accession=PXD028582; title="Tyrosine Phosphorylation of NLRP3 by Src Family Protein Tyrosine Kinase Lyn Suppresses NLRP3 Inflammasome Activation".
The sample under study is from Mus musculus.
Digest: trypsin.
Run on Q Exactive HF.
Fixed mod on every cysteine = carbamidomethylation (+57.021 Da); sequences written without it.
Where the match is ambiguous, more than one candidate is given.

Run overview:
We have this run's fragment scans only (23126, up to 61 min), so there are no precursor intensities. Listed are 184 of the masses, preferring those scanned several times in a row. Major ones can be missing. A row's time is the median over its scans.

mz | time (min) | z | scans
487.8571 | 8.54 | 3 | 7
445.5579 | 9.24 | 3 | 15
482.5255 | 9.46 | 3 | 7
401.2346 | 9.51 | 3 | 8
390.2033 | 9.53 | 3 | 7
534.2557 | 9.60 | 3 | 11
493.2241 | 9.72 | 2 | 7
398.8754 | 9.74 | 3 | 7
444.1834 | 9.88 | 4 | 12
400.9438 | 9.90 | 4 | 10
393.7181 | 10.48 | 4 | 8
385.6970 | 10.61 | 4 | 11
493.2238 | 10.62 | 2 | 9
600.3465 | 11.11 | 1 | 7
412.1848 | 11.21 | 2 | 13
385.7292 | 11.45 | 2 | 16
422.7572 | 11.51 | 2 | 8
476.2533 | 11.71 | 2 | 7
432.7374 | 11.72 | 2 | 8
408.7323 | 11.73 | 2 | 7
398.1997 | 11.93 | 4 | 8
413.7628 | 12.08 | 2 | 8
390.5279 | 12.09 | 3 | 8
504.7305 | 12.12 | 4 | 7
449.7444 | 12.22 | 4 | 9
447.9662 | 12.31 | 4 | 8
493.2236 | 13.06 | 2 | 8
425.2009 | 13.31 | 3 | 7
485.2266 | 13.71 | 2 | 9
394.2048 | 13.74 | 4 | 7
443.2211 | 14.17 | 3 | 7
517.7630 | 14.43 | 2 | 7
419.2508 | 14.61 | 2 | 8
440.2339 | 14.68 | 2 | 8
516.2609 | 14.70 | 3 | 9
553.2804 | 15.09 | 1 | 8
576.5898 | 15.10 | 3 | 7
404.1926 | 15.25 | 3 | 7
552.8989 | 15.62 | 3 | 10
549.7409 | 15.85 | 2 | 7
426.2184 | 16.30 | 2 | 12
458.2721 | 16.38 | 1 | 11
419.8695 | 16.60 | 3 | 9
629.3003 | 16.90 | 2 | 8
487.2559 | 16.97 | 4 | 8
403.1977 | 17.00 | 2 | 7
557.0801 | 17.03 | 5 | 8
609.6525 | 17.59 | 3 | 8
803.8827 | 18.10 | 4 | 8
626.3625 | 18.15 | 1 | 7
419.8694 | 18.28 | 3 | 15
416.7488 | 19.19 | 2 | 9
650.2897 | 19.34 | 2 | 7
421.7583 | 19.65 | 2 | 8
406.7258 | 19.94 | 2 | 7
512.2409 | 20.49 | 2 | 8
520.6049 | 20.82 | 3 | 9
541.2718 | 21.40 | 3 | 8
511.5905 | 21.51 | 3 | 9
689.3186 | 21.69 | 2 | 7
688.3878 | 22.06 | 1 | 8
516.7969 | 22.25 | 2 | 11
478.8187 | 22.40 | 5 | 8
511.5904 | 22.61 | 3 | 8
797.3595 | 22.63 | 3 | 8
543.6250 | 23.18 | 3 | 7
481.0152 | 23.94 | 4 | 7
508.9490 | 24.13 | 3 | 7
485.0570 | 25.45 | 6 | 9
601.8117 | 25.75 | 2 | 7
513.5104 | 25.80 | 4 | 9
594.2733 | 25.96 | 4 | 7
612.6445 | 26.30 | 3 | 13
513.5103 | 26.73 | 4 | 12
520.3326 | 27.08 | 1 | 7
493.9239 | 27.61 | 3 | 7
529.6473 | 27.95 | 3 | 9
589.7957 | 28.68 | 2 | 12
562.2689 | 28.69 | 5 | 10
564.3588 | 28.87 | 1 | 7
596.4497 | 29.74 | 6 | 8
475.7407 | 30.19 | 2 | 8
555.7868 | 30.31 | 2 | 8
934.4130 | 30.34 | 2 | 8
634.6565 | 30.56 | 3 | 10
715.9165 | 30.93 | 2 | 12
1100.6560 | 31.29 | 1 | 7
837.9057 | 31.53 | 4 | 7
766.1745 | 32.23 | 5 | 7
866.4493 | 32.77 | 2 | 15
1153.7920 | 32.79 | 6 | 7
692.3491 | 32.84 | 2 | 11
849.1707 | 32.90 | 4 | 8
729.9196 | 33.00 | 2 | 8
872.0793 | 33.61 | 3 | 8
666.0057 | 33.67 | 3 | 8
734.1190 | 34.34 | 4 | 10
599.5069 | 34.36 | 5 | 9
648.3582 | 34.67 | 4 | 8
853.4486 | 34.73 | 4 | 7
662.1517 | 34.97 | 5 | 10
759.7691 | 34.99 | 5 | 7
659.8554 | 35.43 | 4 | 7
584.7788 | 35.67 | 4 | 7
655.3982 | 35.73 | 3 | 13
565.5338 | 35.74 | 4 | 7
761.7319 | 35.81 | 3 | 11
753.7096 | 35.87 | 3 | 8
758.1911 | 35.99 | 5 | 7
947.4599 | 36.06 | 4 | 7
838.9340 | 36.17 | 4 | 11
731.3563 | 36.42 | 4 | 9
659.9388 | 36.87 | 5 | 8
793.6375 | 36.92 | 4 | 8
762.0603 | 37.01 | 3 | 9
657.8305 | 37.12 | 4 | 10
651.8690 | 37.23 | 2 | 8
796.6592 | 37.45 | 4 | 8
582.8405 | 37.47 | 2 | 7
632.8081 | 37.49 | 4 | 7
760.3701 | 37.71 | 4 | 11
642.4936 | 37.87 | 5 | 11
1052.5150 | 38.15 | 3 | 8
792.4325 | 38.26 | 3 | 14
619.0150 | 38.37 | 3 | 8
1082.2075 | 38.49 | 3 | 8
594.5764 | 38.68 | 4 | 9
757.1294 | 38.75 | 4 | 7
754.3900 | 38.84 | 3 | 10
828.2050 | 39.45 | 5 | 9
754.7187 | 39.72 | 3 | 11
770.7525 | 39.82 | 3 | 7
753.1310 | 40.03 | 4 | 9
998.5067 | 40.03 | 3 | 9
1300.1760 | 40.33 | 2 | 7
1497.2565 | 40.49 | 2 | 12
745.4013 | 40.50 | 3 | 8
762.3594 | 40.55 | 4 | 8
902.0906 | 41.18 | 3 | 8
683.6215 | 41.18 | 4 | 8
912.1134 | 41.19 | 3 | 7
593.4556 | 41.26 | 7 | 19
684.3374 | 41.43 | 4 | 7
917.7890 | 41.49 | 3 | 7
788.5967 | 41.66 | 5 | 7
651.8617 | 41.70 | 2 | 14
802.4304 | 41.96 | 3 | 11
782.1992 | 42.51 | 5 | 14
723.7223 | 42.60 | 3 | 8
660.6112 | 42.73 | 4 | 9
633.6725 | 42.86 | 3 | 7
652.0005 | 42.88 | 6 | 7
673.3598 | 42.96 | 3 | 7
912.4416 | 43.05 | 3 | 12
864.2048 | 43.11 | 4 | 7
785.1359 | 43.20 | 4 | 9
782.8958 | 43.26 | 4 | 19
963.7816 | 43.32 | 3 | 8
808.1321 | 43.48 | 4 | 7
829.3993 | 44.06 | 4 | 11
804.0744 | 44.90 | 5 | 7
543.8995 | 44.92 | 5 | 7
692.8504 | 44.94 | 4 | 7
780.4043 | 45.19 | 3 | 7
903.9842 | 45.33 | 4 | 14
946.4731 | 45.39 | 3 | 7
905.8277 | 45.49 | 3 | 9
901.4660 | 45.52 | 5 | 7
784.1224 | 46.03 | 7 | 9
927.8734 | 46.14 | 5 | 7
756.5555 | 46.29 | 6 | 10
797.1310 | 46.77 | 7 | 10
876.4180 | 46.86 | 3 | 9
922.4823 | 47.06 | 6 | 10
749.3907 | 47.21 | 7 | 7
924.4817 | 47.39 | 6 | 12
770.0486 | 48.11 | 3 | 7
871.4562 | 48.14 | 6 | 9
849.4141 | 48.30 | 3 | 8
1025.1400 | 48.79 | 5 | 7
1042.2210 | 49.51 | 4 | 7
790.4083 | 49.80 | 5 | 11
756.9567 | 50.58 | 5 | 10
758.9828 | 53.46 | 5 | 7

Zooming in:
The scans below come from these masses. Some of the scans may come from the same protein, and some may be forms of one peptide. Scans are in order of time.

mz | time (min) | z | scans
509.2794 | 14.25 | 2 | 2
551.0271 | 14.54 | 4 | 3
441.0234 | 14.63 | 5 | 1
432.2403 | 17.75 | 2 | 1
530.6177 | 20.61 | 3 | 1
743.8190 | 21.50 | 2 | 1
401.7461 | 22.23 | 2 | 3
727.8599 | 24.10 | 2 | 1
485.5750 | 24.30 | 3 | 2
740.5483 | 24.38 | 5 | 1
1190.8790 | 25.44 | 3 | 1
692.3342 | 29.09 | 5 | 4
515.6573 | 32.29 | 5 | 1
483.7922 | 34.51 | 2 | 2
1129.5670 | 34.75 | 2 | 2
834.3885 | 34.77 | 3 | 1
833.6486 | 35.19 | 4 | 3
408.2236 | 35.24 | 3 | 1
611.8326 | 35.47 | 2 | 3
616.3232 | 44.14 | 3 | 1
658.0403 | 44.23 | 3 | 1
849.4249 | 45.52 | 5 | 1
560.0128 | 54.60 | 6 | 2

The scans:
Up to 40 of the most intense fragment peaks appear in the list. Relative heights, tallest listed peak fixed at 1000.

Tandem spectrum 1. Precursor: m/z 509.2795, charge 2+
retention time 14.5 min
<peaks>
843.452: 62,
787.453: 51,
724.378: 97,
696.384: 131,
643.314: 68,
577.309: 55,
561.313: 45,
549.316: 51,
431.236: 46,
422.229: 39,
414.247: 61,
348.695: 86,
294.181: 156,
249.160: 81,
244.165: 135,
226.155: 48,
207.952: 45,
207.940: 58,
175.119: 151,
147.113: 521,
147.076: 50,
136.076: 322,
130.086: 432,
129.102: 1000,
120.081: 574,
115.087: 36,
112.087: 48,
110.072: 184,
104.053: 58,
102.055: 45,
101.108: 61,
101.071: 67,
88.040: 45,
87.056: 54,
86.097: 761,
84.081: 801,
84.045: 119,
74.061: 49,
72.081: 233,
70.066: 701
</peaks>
What each peak is: y1 +K (147.113) | y2 +F (294.181) | b3 +RKE (414.247) | b4 +Y (577.309) | b5 +F (724.378) | y1-18 (129.102) | y1-17 (130.086) | a4 (549.316) | a5 (696.384) | immonium E-18 (84.045) | immonium K-17 (84.081) | immonium K (101.108) | immonium E (102.055) | immonium R-17 (112.087) | immonium F (120.081) | immonium Y (136.076)
Plausible peptides:
- RKEYFFK - 0.99
From: NACHT, LRR and PYD domains-containing protein 3 (Nlrp3, Q8R4B8)

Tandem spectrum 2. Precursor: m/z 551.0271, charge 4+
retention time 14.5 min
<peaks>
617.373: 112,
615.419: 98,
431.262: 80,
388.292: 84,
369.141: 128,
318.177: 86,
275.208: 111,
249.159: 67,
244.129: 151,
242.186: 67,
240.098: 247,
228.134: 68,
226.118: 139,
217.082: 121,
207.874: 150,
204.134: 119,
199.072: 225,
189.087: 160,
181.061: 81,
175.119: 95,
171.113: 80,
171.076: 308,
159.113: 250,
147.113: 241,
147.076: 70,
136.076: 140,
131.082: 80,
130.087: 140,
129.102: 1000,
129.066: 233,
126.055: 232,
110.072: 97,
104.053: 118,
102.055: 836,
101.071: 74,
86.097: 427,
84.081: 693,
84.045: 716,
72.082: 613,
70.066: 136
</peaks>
What each peak is: y1 +K (147.113) | y2 +G (204.134) | y3 +N (318.177) | y4 +L (431.262) | b2 +ES (217.082) | y1-18 (129.102) | y1-17 (130.087) | b2-18 (199.072) | a1 (102.055) | a2 (189.087) | immonium V (72.082) | immonium E-18 (84.045) | immonium K-17 (84.081) | immonium L/I (86.097) | immonium Q (101.071) | immonium M (104.053) | immonium H (110.072)
Plausible peptides:
- ESESVDKVMDQKEHKLNGK - 0.90
From: Heterogeneous nuclear ribonucleoprotein D0 (Hnrnpd, Q60668)

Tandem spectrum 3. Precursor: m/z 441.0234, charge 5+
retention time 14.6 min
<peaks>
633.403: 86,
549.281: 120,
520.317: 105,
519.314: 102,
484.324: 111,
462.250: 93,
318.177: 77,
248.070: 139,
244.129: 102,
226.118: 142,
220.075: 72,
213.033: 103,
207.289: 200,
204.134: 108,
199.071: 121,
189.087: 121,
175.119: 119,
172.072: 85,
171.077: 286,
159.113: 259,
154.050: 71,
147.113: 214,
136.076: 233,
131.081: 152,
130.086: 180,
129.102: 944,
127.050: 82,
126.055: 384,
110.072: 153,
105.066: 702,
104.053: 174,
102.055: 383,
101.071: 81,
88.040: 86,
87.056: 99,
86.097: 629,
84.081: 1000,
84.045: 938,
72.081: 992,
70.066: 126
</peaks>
Same neutral mass as scan 2, in a different charge state and at about the same time. The peaks in common include scan 2's y1, y2 and y3.
What each peak is: y1 +K (147.113) | y2 +G (204.134) | y3 +N (318.177) | y1-18 (129.102) | y1-17 (130.086) | b2-18 (199.071) | a1 (102.055) | a2 (189.087) | immonium V (72.081) | immonium E-18 (84.045) | immonium K-17 (84.081) | immonium L/I (86.097) | immonium N (87.056) | immonium D (88.040) | immonium Q (101.071) | immonium M (104.053) | immonium H (110.072)
Plausible peptides:
- ESESVDKVMDQKEHKLNGK - 0.60
- anything else - 0.40
From: Heterogeneous nuclear ribonucleoprotein D0 (Hnrnpd, Q60668), if the peptide is right

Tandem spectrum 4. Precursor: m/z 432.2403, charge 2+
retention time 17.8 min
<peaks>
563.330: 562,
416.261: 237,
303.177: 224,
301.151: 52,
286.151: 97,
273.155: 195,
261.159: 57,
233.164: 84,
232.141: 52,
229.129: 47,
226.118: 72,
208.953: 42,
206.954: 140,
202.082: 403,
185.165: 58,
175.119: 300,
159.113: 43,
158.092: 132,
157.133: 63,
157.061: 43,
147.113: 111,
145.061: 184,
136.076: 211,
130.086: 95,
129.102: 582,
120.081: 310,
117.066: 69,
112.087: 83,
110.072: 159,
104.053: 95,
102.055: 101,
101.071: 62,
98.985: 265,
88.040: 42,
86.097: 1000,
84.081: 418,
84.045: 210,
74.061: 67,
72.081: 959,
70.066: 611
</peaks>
What each peak is: y1 +R (175.119) | y2 +G (232.141) | y3 +A (303.177) | y4 +I (416.261) | y5 +F (563.330) | b2 +SG (145.061) | b3 +G (202.082) | b4 +V (301.151) | y1-17 (158.092) | y3-17 (286.151) | a2 (117.066) | a4 (273.155) | internal FI-28 (233.164) | internal FI (261.159) | immonium V (72.081) | immonium L/I (86.097) | immonium R-17 (112.087) | immonium F (120.081)
Plausible peptides:
- SGGVFIAGR - 0.99
From: Galactocerebrosidase (Galc, P54818)

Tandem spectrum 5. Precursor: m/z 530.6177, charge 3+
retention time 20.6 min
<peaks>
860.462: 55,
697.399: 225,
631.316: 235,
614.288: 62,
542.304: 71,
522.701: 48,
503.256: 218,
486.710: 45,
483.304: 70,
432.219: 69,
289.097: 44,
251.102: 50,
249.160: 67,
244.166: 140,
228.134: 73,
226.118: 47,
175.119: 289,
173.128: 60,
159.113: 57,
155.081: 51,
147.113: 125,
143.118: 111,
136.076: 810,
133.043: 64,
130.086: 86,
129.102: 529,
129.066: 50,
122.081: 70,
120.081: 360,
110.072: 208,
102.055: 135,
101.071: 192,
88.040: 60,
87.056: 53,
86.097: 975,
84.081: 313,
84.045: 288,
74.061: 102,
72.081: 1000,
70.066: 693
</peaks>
What each peak is: y1 +R (175.119) | y3 +QE (432.219) | y4 +A (503.256) | y5 +Q (631.316) | b4 (483.304) | b6 +VD (697.399) | b7 +Y (860.462) | y5-17 (614.288) | b2-17^2+ (120.081) | internal QV (228.134) | immonium V (72.081) | immonium E-18 (84.045) | immonium D (88.040) | immonium Q (101.071) | immonium E (102.055) | immonium Y (136.076)
Plausible peptides:
- VRQVVDYVQAQER - 0.99
From: Protein PML (Pml, Q60953)

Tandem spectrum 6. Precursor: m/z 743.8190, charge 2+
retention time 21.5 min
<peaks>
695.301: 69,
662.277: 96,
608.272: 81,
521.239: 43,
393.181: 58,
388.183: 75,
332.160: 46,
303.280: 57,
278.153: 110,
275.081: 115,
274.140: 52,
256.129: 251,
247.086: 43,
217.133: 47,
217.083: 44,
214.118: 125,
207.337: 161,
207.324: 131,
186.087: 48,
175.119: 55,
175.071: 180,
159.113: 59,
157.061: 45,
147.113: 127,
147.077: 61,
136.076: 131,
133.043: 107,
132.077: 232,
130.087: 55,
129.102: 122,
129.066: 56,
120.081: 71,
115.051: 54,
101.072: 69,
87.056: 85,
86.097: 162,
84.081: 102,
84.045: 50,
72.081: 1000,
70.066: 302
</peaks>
What each peak is: y1 +K (147.113) | y2 +M (278.153) | y3 +D (393.181) | y4 +Q (521.239) | y5 +S (608.272) | y6 +S (695.301) | b2 +SS (175.071) | b3 +V (274.140) | b4 +N (388.183) | y1-18 (129.102) | y1-17 (130.087) | b2-18 (157.061) | b3-18 (256.129) | a2 (147.077) | internal VN (214.118) | internal NC-28 (247.086) | internal NC (275.081) | internal PFS (332.160) | internal PFSSQD (662.277) | immonium P (70.066) | immonium V (72.081) | immonium Q-17 (84.045) | immonium K-17 (84.081) | immonium N (87.056) | immonium Q (101.072) | immonium F (120.081) | immonium C(cam) (133.043)
Plausible peptides:
- SSVNCPFSSQDMK - 0.99
From: ATP-dependent RNA helicase A (Dhx9, O70133)

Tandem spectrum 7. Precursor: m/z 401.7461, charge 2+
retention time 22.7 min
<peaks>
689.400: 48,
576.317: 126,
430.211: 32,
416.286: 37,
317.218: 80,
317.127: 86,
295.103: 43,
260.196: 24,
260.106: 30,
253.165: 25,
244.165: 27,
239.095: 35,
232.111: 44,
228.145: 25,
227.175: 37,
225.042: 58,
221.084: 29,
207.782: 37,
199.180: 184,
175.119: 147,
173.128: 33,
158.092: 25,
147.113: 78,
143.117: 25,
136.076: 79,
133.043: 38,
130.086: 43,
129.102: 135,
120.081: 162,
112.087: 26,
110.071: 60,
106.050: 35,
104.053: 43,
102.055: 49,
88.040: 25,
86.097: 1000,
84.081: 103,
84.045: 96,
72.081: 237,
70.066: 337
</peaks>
What each peak is: y1 +K (147.113) | y2 +L (260.196) | y3 +G (317.218) | y4 +V (416.286) | y5 +C (576.317) | y6 +L (689.400) | b2 +LL (227.175) | y1-18 (129.102) | y1-17 (130.086) | a2 (199.180) | internal CV-28 (232.111) | internal CV (260.106) | internal CVG (317.127) | internal LCVG (430.211) | immonium V (72.081) | immonium K-17 (84.081) | immonium L/I (86.097) | immonium C(cam) (133.043)
Plausible peptides:
- LLCVGLK - 0.99
From: NACHT, LRR and PYD domains-containing protein 3 (Nlrp3, Q8R4B8)

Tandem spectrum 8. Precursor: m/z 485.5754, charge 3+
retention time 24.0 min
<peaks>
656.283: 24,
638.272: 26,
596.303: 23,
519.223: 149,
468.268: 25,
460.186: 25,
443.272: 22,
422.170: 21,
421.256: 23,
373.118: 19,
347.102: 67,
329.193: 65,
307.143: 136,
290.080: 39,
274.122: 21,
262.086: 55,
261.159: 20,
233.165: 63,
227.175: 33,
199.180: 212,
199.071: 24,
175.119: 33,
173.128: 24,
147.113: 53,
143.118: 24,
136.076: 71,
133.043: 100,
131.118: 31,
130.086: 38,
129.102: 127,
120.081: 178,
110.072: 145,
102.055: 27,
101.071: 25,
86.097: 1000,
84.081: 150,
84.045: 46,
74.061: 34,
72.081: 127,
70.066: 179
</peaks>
What each peak is: y1 +K (147.113) | y1^2+ (74.061) | y2 +C (307.143) | y3 +D (422.170) | y4 +P (519.223) | y5 +H (656.283) | b2 +LL (227.175) | y1-18 (129.102) | y1-17 (130.086) | y5-18 (638.272) | a2 (199.180) | internal CE-28 (262.086) | internal LC (274.122) | internal CE (290.080) | internal CEG (347.102) | internal PDC (373.118) | internal GLLH (421.256) | internal LCEG (460.186) | immonium P (70.066) | immonium E-18 (84.045) | immonium K-17 (84.081) | immonium L/I (86.097) | immonium E (102.055) | immonium H (110.072) | immonium C(cam) (133.043)
Plausible peptides:
- LLCEGLLHPDCK - 0.99
From: NACHT, LRR and PYD domains-containing protein 3 (Nlrp3, Q8R4B8)

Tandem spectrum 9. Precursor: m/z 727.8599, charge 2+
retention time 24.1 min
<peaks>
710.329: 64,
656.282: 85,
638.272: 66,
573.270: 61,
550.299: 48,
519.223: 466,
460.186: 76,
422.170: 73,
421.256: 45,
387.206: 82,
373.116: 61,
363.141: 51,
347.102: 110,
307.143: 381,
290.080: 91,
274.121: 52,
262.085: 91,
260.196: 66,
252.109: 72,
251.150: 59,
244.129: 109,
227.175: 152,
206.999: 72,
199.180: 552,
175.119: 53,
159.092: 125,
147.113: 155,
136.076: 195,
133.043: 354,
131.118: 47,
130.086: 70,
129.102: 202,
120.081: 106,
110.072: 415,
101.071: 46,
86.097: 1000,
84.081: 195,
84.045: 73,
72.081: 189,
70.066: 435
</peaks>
Same neutral mass as scan 8, at another charge and at about the same time. The peaks in common include that scan's b2, y1, y2, y3, y4 and y5.
What each peak is: y1 +K (147.113) | y2 +C (307.143) | y3 +D (422.170) | y4 +P (519.223) | y5 +H (656.282) | b2 +LL (227.175) | b3 +C (387.206) | b5 +EG (573.270) | y1-18 (129.102) | y1-17 (130.086) | y5-18 (638.272) | a2 (199.180) | internal LH (251.150) | internal CE-28 (262.085) | internal LC (274.121) | internal CE (290.080) | internal CEG (347.102) | internal PDC (373.116) | internal GLLH (421.256) | internal LCEG (460.186) | immonium P (70.066) | immonium E-18 (84.045) | immonium K-17 (84.081) | immonium L/I (86.097) | immonium H (110.072) | immonium C(cam) (133.043)
Plausible peptides:
- LLCEGLLHPDCK - 0.99
From: NACHT, LRR and PYD domains-containing protein 3 (Nlrp3, Q8R4B8)

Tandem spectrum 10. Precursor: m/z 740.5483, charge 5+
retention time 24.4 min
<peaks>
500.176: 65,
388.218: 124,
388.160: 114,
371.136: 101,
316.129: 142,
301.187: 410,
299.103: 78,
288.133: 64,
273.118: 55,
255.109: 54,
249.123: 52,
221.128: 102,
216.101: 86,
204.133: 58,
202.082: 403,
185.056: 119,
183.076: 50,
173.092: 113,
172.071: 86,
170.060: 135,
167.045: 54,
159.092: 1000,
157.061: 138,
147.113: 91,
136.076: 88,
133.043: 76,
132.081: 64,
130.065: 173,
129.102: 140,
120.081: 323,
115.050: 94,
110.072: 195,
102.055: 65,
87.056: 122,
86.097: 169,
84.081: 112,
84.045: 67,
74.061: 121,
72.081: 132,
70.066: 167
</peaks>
What each peak is: y1 +K (147.113) | y1^2+ (74.061) | y2 +G (204.133) | y3 +P (301.187) | y4 +S (388.218) | b2 +SN (202.082) | b3 +W (388.160) | y1-18 (129.102) | b2-17 (185.056) | b3-17 (371.136) | b4-17 (500.176) | internal GN (172.071) | internal TF-28 (221.128) | internal TF (249.123) | internal GNT-18 (255.109) | internal GNT (273.118) | internal WE-28 (288.133) | internal WE (316.129) | immonium P (70.066) | immonium V (72.081) | immonium E-18 (84.045) | immonium K-17 (84.081) | immonium L/I (86.097) | immonium N (87.056) | immonium E (102.055) | immonium H (110.072) | immonium F (120.081) | immonium C(cam) (133.043) | immonium W (159.092)
Plausible peptides:
- SNWEAGNTFTCSVLHEGLHNHHTEKSLSHSPGK - 0.60
- anything else - 0.40
From: Ig gamma-1 chain C region secreted form (Ighg1, P01868), if the peptide is right

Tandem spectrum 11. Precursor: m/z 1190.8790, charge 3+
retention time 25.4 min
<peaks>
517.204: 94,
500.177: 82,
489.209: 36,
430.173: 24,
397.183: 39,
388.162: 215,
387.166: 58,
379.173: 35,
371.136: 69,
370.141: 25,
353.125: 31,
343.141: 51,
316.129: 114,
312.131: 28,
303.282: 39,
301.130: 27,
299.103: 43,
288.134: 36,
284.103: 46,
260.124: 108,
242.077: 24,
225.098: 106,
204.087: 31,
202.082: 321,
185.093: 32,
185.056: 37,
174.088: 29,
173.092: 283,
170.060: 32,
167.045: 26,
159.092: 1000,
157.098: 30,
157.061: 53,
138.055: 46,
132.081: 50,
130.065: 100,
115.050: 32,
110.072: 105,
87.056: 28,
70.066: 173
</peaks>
What each peak is: y2 +PG (173.092) | y3 +S (260.124) | y4 +H (397.183) | b2 +SN (202.082) | b3 +W (388.162) | b4 +E (517.204) | y4-18 (379.173) | b2-17 (185.056) | b3-17 (371.136) | b4-17 (500.177) | a2 (174.088) | a4 (489.209) | internal SP-28 (157.098) | internal SP (185.093) | internal SH (225.098) | internal WE-28 (288.134) | internal NW (301.130) | internal SHS (312.131) | internal WE (316.129) | internal WEA (387.166) | internal NWE (430.173) | immonium P (70.066) | immonium N (87.056) | immonium H (110.072) | immonium W (159.092)
Plausible peptides:
- SNWEAGNTFTCSVLHEGLHNHHTEKSLSHSPG - 0.60
- anything else - 0.40
From: Ig gamma-1 chain C region secreted form (Ighg1, P01868), if the peptide is right

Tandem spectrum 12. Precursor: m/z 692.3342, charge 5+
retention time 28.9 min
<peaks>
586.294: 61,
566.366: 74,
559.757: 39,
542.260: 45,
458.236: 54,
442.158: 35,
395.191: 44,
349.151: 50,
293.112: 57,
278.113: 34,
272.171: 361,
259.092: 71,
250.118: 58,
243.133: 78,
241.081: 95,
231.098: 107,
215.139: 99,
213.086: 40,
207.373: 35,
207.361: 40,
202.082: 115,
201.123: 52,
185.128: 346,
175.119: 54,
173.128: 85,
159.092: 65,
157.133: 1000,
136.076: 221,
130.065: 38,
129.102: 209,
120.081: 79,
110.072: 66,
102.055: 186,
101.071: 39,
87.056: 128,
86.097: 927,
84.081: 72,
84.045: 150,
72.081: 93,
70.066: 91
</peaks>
What each peak is: y1 +R (175.119) | y2 +P (272.171) | y4 +GE (458.236) | y5 +Q (586.294) | y10^2+ (559.757) | b2 +AL (185.128) | a2 (157.133) | internal SN (202.082) | internal LE-28 (215.139) | internal EE-28 (231.098) | internal EE-18 (241.081) | internal LE (243.133) | internal NY-28 (250.118) | internal EE (259.092) | internal NY (278.113) | internal YE (293.112) | immonium P (70.066) | immonium E-18 (84.045) | immonium K-17 (84.081) | immonium L/I (86.097) | immonium N (87.056) | immonium Q (101.071) | immonium E (102.055) | immonium H (110.072) | immonium Y (136.076) | immonium W (159.092)
Plausible peptides:
- ALEESNYELEGKIKEWYEKHGNSHQGEPR - 0.60
- anything else - 0.40
From: Keratin, type I cytoskeletal 10 (KRT10, P13645, Homo sapiens) (or a close relative), a common contaminant, if the peptide is right

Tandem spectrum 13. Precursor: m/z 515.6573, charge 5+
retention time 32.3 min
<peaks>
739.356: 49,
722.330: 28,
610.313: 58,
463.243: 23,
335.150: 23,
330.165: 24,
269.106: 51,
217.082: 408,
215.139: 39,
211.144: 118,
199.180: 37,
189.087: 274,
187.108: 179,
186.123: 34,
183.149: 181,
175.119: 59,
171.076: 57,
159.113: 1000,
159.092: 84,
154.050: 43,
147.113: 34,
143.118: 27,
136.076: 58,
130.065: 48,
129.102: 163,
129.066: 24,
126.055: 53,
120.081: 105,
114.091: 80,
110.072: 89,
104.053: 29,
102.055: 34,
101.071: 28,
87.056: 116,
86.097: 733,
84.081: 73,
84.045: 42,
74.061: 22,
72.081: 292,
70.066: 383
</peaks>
What each peak is: y1 +R (175.119) | y2 +C (335.150) | y3 +K (463.243) | y4 +F (610.313) | y5 +E (739.356) | b2 +SV (187.108) | y5-17 (722.330) | a2 (159.113) | internal LP-28 (183.149) | internal GK (186.123) | internal SE-28 (189.087) | internal LP (211.144) | internal SE (217.082) | internal MH (269.106) | internal SEL (330.165) | immonium P (70.066) | immonium V (72.081) | immonium E-18 (84.045) | immonium K-17 (84.081) | immonium L/I (86.097) | immonium N (87.056) | immonium Q (101.071) | immonium E (102.055) | immonium M (104.053) | immonium H (110.072) | immonium F (120.081) | immonium W (159.092)
Plausible peptides:
- SVSELPIMHQDWLNGKEFKCR - 0.90
From: Ig gamma-1 chain C region secreted form (Ighg1, P01868)

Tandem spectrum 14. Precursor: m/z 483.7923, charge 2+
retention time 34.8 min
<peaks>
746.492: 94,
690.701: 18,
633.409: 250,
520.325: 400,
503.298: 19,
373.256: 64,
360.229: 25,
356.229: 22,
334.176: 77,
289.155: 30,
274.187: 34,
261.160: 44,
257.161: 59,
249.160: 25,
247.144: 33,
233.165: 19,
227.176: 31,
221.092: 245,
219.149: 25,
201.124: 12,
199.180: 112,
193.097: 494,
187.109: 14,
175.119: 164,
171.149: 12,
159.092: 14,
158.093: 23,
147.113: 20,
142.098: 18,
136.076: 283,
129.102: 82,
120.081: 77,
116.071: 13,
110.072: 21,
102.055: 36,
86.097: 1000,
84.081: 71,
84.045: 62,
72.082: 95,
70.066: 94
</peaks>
What each peak is: y1 +R (175.119) | y2 +V (274.187) | y3 +V (373.256) | y4 +F (520.325) | y5 +I (633.409) | y6 +L (746.492) | b2 +GY (221.092) | b3 +L (334.176) | y1-17 (158.093) | y2-17 (257.161) | y3-17 (356.229) | y4-17 (503.298) | a2 (193.097) | internal LI-28 (199.180) | internal FV-28 (219.149) | internal LI (227.176) | internal IF-28 (233.165) | internal FV (247.144) | internal IF (261.160) | internal IFV (360.229) | immonium V (72.082) | immonium L/I (86.097) | immonium F (120.081) | immonium Y (136.076)
Plausible peptides:
- GYLIFVVR - 0.99
From: NACHT, LRR and PYD domains-containing protein 3 (Nlrp3, Q8R4B8)

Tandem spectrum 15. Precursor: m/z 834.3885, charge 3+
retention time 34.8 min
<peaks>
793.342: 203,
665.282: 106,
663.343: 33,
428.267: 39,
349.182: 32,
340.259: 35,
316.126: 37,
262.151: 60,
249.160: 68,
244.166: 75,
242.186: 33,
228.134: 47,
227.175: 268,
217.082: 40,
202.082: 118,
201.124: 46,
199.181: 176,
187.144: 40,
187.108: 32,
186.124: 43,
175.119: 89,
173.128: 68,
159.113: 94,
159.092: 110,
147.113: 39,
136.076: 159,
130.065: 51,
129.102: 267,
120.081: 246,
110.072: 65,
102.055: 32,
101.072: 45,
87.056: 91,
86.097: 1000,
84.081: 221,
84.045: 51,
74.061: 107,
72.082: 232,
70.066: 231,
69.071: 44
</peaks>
What each peak is: y1 +R (175.119) | y2 +S (262.151) | y5 +GCW (665.282) | y7 +GA (793.342) | b2 +KL (242.186) | b3 +W (428.267) | internal NS (202.082) | internal SE (217.082) | internal IN (228.134) | internal NSN (316.126) | immonium V (72.082) | immonium T (74.061) | immonium E-18 (84.045) | immonium K-17 (84.081) | immonium L/I (86.097) | immonium N (87.056) | immonium E (102.055) | immonium F (120.081) | immonium W (159.092)
Plausible peptides:
- KLWSSEDFSTINSNVGAGCWSR - 0.90
From: Galactocerebrosidase (Galc, P54818)

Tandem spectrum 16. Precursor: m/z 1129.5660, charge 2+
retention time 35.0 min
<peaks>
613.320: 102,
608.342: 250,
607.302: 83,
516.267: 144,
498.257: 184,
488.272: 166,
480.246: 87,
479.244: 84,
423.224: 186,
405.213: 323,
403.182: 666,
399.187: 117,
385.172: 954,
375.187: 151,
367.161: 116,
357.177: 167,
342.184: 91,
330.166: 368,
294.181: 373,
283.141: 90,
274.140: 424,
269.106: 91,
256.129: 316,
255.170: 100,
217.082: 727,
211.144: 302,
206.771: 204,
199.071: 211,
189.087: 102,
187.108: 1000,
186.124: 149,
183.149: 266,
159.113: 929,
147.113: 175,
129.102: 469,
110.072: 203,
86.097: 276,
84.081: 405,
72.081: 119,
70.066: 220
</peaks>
Against scan 13, this peptide measures about 316.13 Da lighter. Shared peaks include that scan's b2. Shifted by that mass: that scan's y3 to 147.113 (y1 here), y4 to 294.181 (y2 here), y5 to 423.224 (y3 here).
What each peak is: y1 +K (147.113) | y2 +F (294.181) | y3 +E (423.224) | y5 +GK (608.342) | b2 +SV (187.108) | b3 +S (274.140) | b4 +E (403.182) | b5 +L (516.267) | b6 +P (613.320) | y1-18 (129.102) | y3-18 (405.213) | b3-18 (256.129) | b4-18 (385.172) | b5-18 (498.257) | a2 (159.113) | a4 (375.187) | a5 (488.272) | internal LP-28 (183.149) | internal GK (186.124) | internal SE-28 (189.087) | internal SE-18 (199.071) | internal LP (211.144) | internal SE (217.082) | internal MH (269.106) | internal SEL (330.166) | internal PIM (342.184) | internal PIMH (479.244) | internal PIMHQ (607.302) | immonium P (70.066) | immonium V (72.081) | immonium K-17 (84.081) | immonium L/I (86.097) | immonium H (110.072)
Plausible peptides:
- SVSELPIMHQDWLNGKEFK - 0.99
From: Ig gamma-1 chain C region secreted form (Ighg1, P01868)

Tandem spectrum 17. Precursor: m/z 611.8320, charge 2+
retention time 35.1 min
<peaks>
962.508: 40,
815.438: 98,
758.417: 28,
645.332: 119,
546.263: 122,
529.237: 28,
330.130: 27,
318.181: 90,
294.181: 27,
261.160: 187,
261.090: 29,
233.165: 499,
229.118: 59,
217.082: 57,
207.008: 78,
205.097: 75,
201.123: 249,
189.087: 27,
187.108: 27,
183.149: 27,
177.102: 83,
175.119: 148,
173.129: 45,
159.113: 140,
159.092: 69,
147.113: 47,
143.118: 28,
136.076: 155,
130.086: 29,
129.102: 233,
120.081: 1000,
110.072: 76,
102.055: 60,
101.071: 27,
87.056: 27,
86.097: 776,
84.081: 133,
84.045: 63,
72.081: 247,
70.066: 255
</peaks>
What each peak is: y1 +R (175.119) | y4 +NQE (546.263) | y5 +V (645.332) | y6 +L (758.417) | y7 +G (815.438) | y8 +F (962.508) | b2 +FL (261.160) | y4-17 (529.237) | a2 (233.165) | internal FG-28 (177.102) | internal FG (205.097) | internal LFG (318.181) | immonium V (72.081) | immonium E-18 (84.045) | immonium L/I (86.097) | immonium N (87.056) | immonium Q (101.071) | immonium E (102.055) | immonium F (120.081)
Plausible peptides:
- FLFGLVNQER - 0.99
From: NACHT, LRR and PYD domains-containing protein 3 (Nlrp3, Q8R4B8)

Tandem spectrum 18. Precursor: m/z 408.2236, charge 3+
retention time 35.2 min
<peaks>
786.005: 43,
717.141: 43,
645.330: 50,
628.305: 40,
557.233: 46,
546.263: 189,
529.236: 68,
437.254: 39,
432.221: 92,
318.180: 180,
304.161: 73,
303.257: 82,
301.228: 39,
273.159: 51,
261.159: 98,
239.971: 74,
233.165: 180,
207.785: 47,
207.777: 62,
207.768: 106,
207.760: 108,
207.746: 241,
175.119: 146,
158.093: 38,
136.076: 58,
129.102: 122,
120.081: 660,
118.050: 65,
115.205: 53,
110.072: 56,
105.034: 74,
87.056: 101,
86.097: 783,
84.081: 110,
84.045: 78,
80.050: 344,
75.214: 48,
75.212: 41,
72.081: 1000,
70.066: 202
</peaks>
Same neutral mass as scan 17, in a different charge state and at about the same time. The peaks in common include that scan's b2, y1, y4 and y5.
What each peak is: y1 +R (175.119) | y2 +E (304.161) | y3 +Q (432.221) | y4 +N (546.263) | y5 +V (645.330) | b2 +FL (261.159) | y1-17 (158.093) | y4-17 (529.236) | y5-17 (628.305) | a2 (233.165) | internal LFG (318.180) | immonium V (72.081) | immonium E-18 (84.045) | immonium L/I (86.097) | immonium N (87.056) | immonium F (120.081)
Plausible peptides:
- FLFGLVNQER - 0.99
From: NACHT, LRR and PYD domains-containing protein 3 (Nlrp3, Q8R4B8)

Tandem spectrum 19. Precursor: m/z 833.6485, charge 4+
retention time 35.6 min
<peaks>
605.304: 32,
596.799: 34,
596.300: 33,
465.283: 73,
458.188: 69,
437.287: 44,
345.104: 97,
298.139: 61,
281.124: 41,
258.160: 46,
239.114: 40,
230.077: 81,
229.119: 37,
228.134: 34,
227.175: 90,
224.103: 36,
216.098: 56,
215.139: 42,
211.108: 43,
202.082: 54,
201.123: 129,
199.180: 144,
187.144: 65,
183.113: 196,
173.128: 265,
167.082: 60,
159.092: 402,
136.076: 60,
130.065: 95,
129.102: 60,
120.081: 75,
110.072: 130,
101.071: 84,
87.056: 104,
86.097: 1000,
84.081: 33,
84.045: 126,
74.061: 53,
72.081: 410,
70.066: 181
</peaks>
What each peak is: nothing assigned
Plausible peptides: no reliable match

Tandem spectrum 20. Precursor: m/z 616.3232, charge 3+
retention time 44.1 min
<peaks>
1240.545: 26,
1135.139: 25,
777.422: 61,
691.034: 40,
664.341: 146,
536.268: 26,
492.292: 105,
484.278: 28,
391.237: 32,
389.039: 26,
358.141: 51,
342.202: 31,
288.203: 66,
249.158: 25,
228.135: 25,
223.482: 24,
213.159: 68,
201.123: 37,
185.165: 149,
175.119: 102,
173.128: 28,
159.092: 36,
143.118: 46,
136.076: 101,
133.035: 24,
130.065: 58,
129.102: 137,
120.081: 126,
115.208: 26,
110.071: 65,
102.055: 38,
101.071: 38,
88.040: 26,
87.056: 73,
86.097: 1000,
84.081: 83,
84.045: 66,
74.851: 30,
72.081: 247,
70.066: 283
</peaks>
What each peak is: y1 +R (175.119) | y2 +I (288.203) | y4 +FG (492.292) | y6 +GD (664.341) | y7 +L (777.422) | b2 +LV (213.159) | b3 +E (342.202) | a2 (185.165) | internal LS-28 (173.128) | internal LS (201.123) | immonium V (72.081) | immonium E-18 (84.045) | immonium L/I (86.097) | immonium N (87.056) | immonium D (88.040) | immonium E (102.055) | immonium F (120.081)
Plausible peptides:
- LVELDLSDNALGDFGIR - 0.90
From: NACHT, LRR and PYD domains-containing protein 3 (Nlrp3, Q8R4B8)

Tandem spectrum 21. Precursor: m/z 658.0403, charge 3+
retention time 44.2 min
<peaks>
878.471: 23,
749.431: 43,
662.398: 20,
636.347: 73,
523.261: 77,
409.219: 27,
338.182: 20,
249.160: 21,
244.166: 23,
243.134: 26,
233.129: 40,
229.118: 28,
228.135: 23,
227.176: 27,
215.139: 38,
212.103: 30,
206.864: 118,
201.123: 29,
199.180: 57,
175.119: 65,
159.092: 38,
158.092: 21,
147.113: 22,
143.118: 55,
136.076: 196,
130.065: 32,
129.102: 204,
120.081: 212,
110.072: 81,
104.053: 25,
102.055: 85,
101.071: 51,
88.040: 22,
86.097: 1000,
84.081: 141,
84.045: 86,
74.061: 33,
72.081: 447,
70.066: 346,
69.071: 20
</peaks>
What each peak is: y1 +R (175.119) | y2 +Y (338.182) | y3 +A (409.219) | y4 +N (523.261) | y5 +L (636.347) | y6 +L (749.431) | y7 +E (878.471) | b2 +LL (227.176) | b6 (662.398) | y1-17 (158.092) | a2 (199.180) | internal VE-28 (201.123) | internal EL-28 (215.139) | internal LN (228.135) | internal VE (229.118) | internal EL (243.134) | immonium V (72.081) | immonium E-18 (84.045) | immonium L/I (86.097) | immonium E (102.055) | immonium H (110.072) | immonium F (120.081) | immonium Y (136.076)
Plausible peptides:
- LLALHNVSFVELLNAYR - 0.99
From: Protein PML (Pml, Q60953)

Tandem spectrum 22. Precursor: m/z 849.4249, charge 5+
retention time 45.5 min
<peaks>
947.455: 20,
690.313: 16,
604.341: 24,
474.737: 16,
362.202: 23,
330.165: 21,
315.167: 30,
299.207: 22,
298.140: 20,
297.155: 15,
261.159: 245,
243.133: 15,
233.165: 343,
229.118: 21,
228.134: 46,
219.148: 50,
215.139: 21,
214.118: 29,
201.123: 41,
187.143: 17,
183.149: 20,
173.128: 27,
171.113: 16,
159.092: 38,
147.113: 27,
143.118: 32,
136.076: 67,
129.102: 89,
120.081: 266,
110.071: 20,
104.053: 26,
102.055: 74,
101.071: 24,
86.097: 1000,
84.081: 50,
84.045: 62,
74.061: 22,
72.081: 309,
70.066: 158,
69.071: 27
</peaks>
What each peak is: y1 +K (147.113) | y1^2+ (74.061) | y3 +TN (362.202) | y5 +NK (604.341) | y8 +PMD (947.455) | b2 +IF (261.159) | y1-18 (129.102) | a2 (233.165) | internal GL-28 (143.118) | internal GL (171.113) | internal LS-28 (173.128) | internal LS (201.123) | internal VGG (214.118) | internal IE-28 (215.139) | internal GGL (228.134) | internal EV (229.118) | internal IE (243.133) | internal GGLS (315.167) | internal ESI (330.165) | immonium P (70.066) | immonium V (72.081) | immonium E-18 (84.045) | immonium K-17 (84.081) | immonium L/I (86.097) | immonium E (102.055) | immonium M (104.053) | immonium F (120.081) | immonium Y (136.076)
Plausible peptides:
- IFVGGLSPDTPEEKIREYFGGFGEVESIELPMDNKTNK - 0.60
- anything else - 0.40
From: Heterogeneous nuclear ribonucleoprotein D0 (Hnrnpd, Q60668), if the peptide is right

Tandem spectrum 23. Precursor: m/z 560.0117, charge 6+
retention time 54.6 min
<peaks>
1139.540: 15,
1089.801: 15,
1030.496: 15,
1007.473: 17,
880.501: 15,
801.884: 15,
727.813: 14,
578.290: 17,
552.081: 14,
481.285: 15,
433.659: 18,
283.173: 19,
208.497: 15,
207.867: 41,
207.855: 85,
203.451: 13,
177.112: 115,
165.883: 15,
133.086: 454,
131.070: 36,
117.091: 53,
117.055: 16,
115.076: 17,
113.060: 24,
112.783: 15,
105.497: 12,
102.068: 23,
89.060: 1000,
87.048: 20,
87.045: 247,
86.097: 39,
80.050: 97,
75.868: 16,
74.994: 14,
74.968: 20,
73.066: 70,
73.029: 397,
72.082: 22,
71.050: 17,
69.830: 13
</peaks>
What each peak is: nothing assigned
Plausible peptides: unidentified

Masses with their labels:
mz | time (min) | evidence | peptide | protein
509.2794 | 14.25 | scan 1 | RKEYFFK | Nlrp3
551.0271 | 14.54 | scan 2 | ESESVDKVMDQKEHKLNGK | Hnrnpd
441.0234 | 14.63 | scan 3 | ESESVDKVMDQKEHKLNGK (uncertain) | Hnrnpd, if the peptide is right
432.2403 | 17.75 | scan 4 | SGGVFIAGR | Galc
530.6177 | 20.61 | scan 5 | VRQVVDYVQAQER | Pml
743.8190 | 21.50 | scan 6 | SSVNCPFSSQDMK | Dhx9
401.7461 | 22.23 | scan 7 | LLCVGLK | Nlrp3
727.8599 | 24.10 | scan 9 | LLCEGLLHPDCK | Nlrp3
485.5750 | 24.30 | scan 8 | LLCEGLLHPDCK | Nlrp3
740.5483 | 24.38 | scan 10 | SNWEAGNTFTCSVLHEGLHNHHTEKSLSHSPGK (uncertain) | Ighg1, if the peptide is right
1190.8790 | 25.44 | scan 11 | SNWEAGNTFTCSVLHEGLHNHHTEKSLSHSPG (uncertain) | Ighg1, if the peptide is right
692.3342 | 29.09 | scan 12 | ALEESNYELEGKIKEWYEKHGNSHQGEPR (uncertain) | KRT10 of Homo sapiens (or a close relative), a contaminant, if the peptide is right
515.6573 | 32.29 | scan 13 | SVSELPIMHQDWLNGKEFKCR | Ighg1
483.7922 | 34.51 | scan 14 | GYLIFVVR | Nlrp3
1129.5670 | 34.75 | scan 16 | SVSELPIMHQDWLNGKEFK | Ighg1
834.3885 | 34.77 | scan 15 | KLWSSEDFSTINSNVGAGCWSR | Galc
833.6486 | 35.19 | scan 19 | no label | -
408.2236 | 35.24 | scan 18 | FLFGLVNQER | Nlrp3
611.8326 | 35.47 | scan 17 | FLFGLVNQER | Nlrp3
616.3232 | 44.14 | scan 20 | LVELDLSDNALGDFGIR | Nlrp3
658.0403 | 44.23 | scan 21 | LLALHNVSFVELLNAYR | Pml
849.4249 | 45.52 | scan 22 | IFVGGLSPDTPEEKIREYFGGFGEVESIELPMDNKTNK (uncertain) | Hnrnpd, if the peptide is right
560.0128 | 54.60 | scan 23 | no label | -

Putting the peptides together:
- Scans 1, 7, 8, 9, 14, 17, 18 and 20: 6 peptides of NACHT, LRR and PYD domains-containing protein 3 (Nlrp3, Q8R4B8). These scans cover residues 374-380, 569-586, 797-820 and 928-939 of its 1033 residues.
- Scans 4 and 15: 2 peptides of Galactocerebrosidase (Galc, P54818). These scans cover residues 269-290 and 572-580 of its 684 residues.
- Scans 5 and 21: 2 peptides of Protein PML (Pml, Q60953). These scans cover residues 287-299 and 806-822 of its 885 residues.
- Scans 13 and 16: 2 peptides of Ig gamma-1 chain C region secreted form (Ighg1, P01868). These scans cover residues 179-199 of its 324 residues. Scans 10 and 11 may belong here too.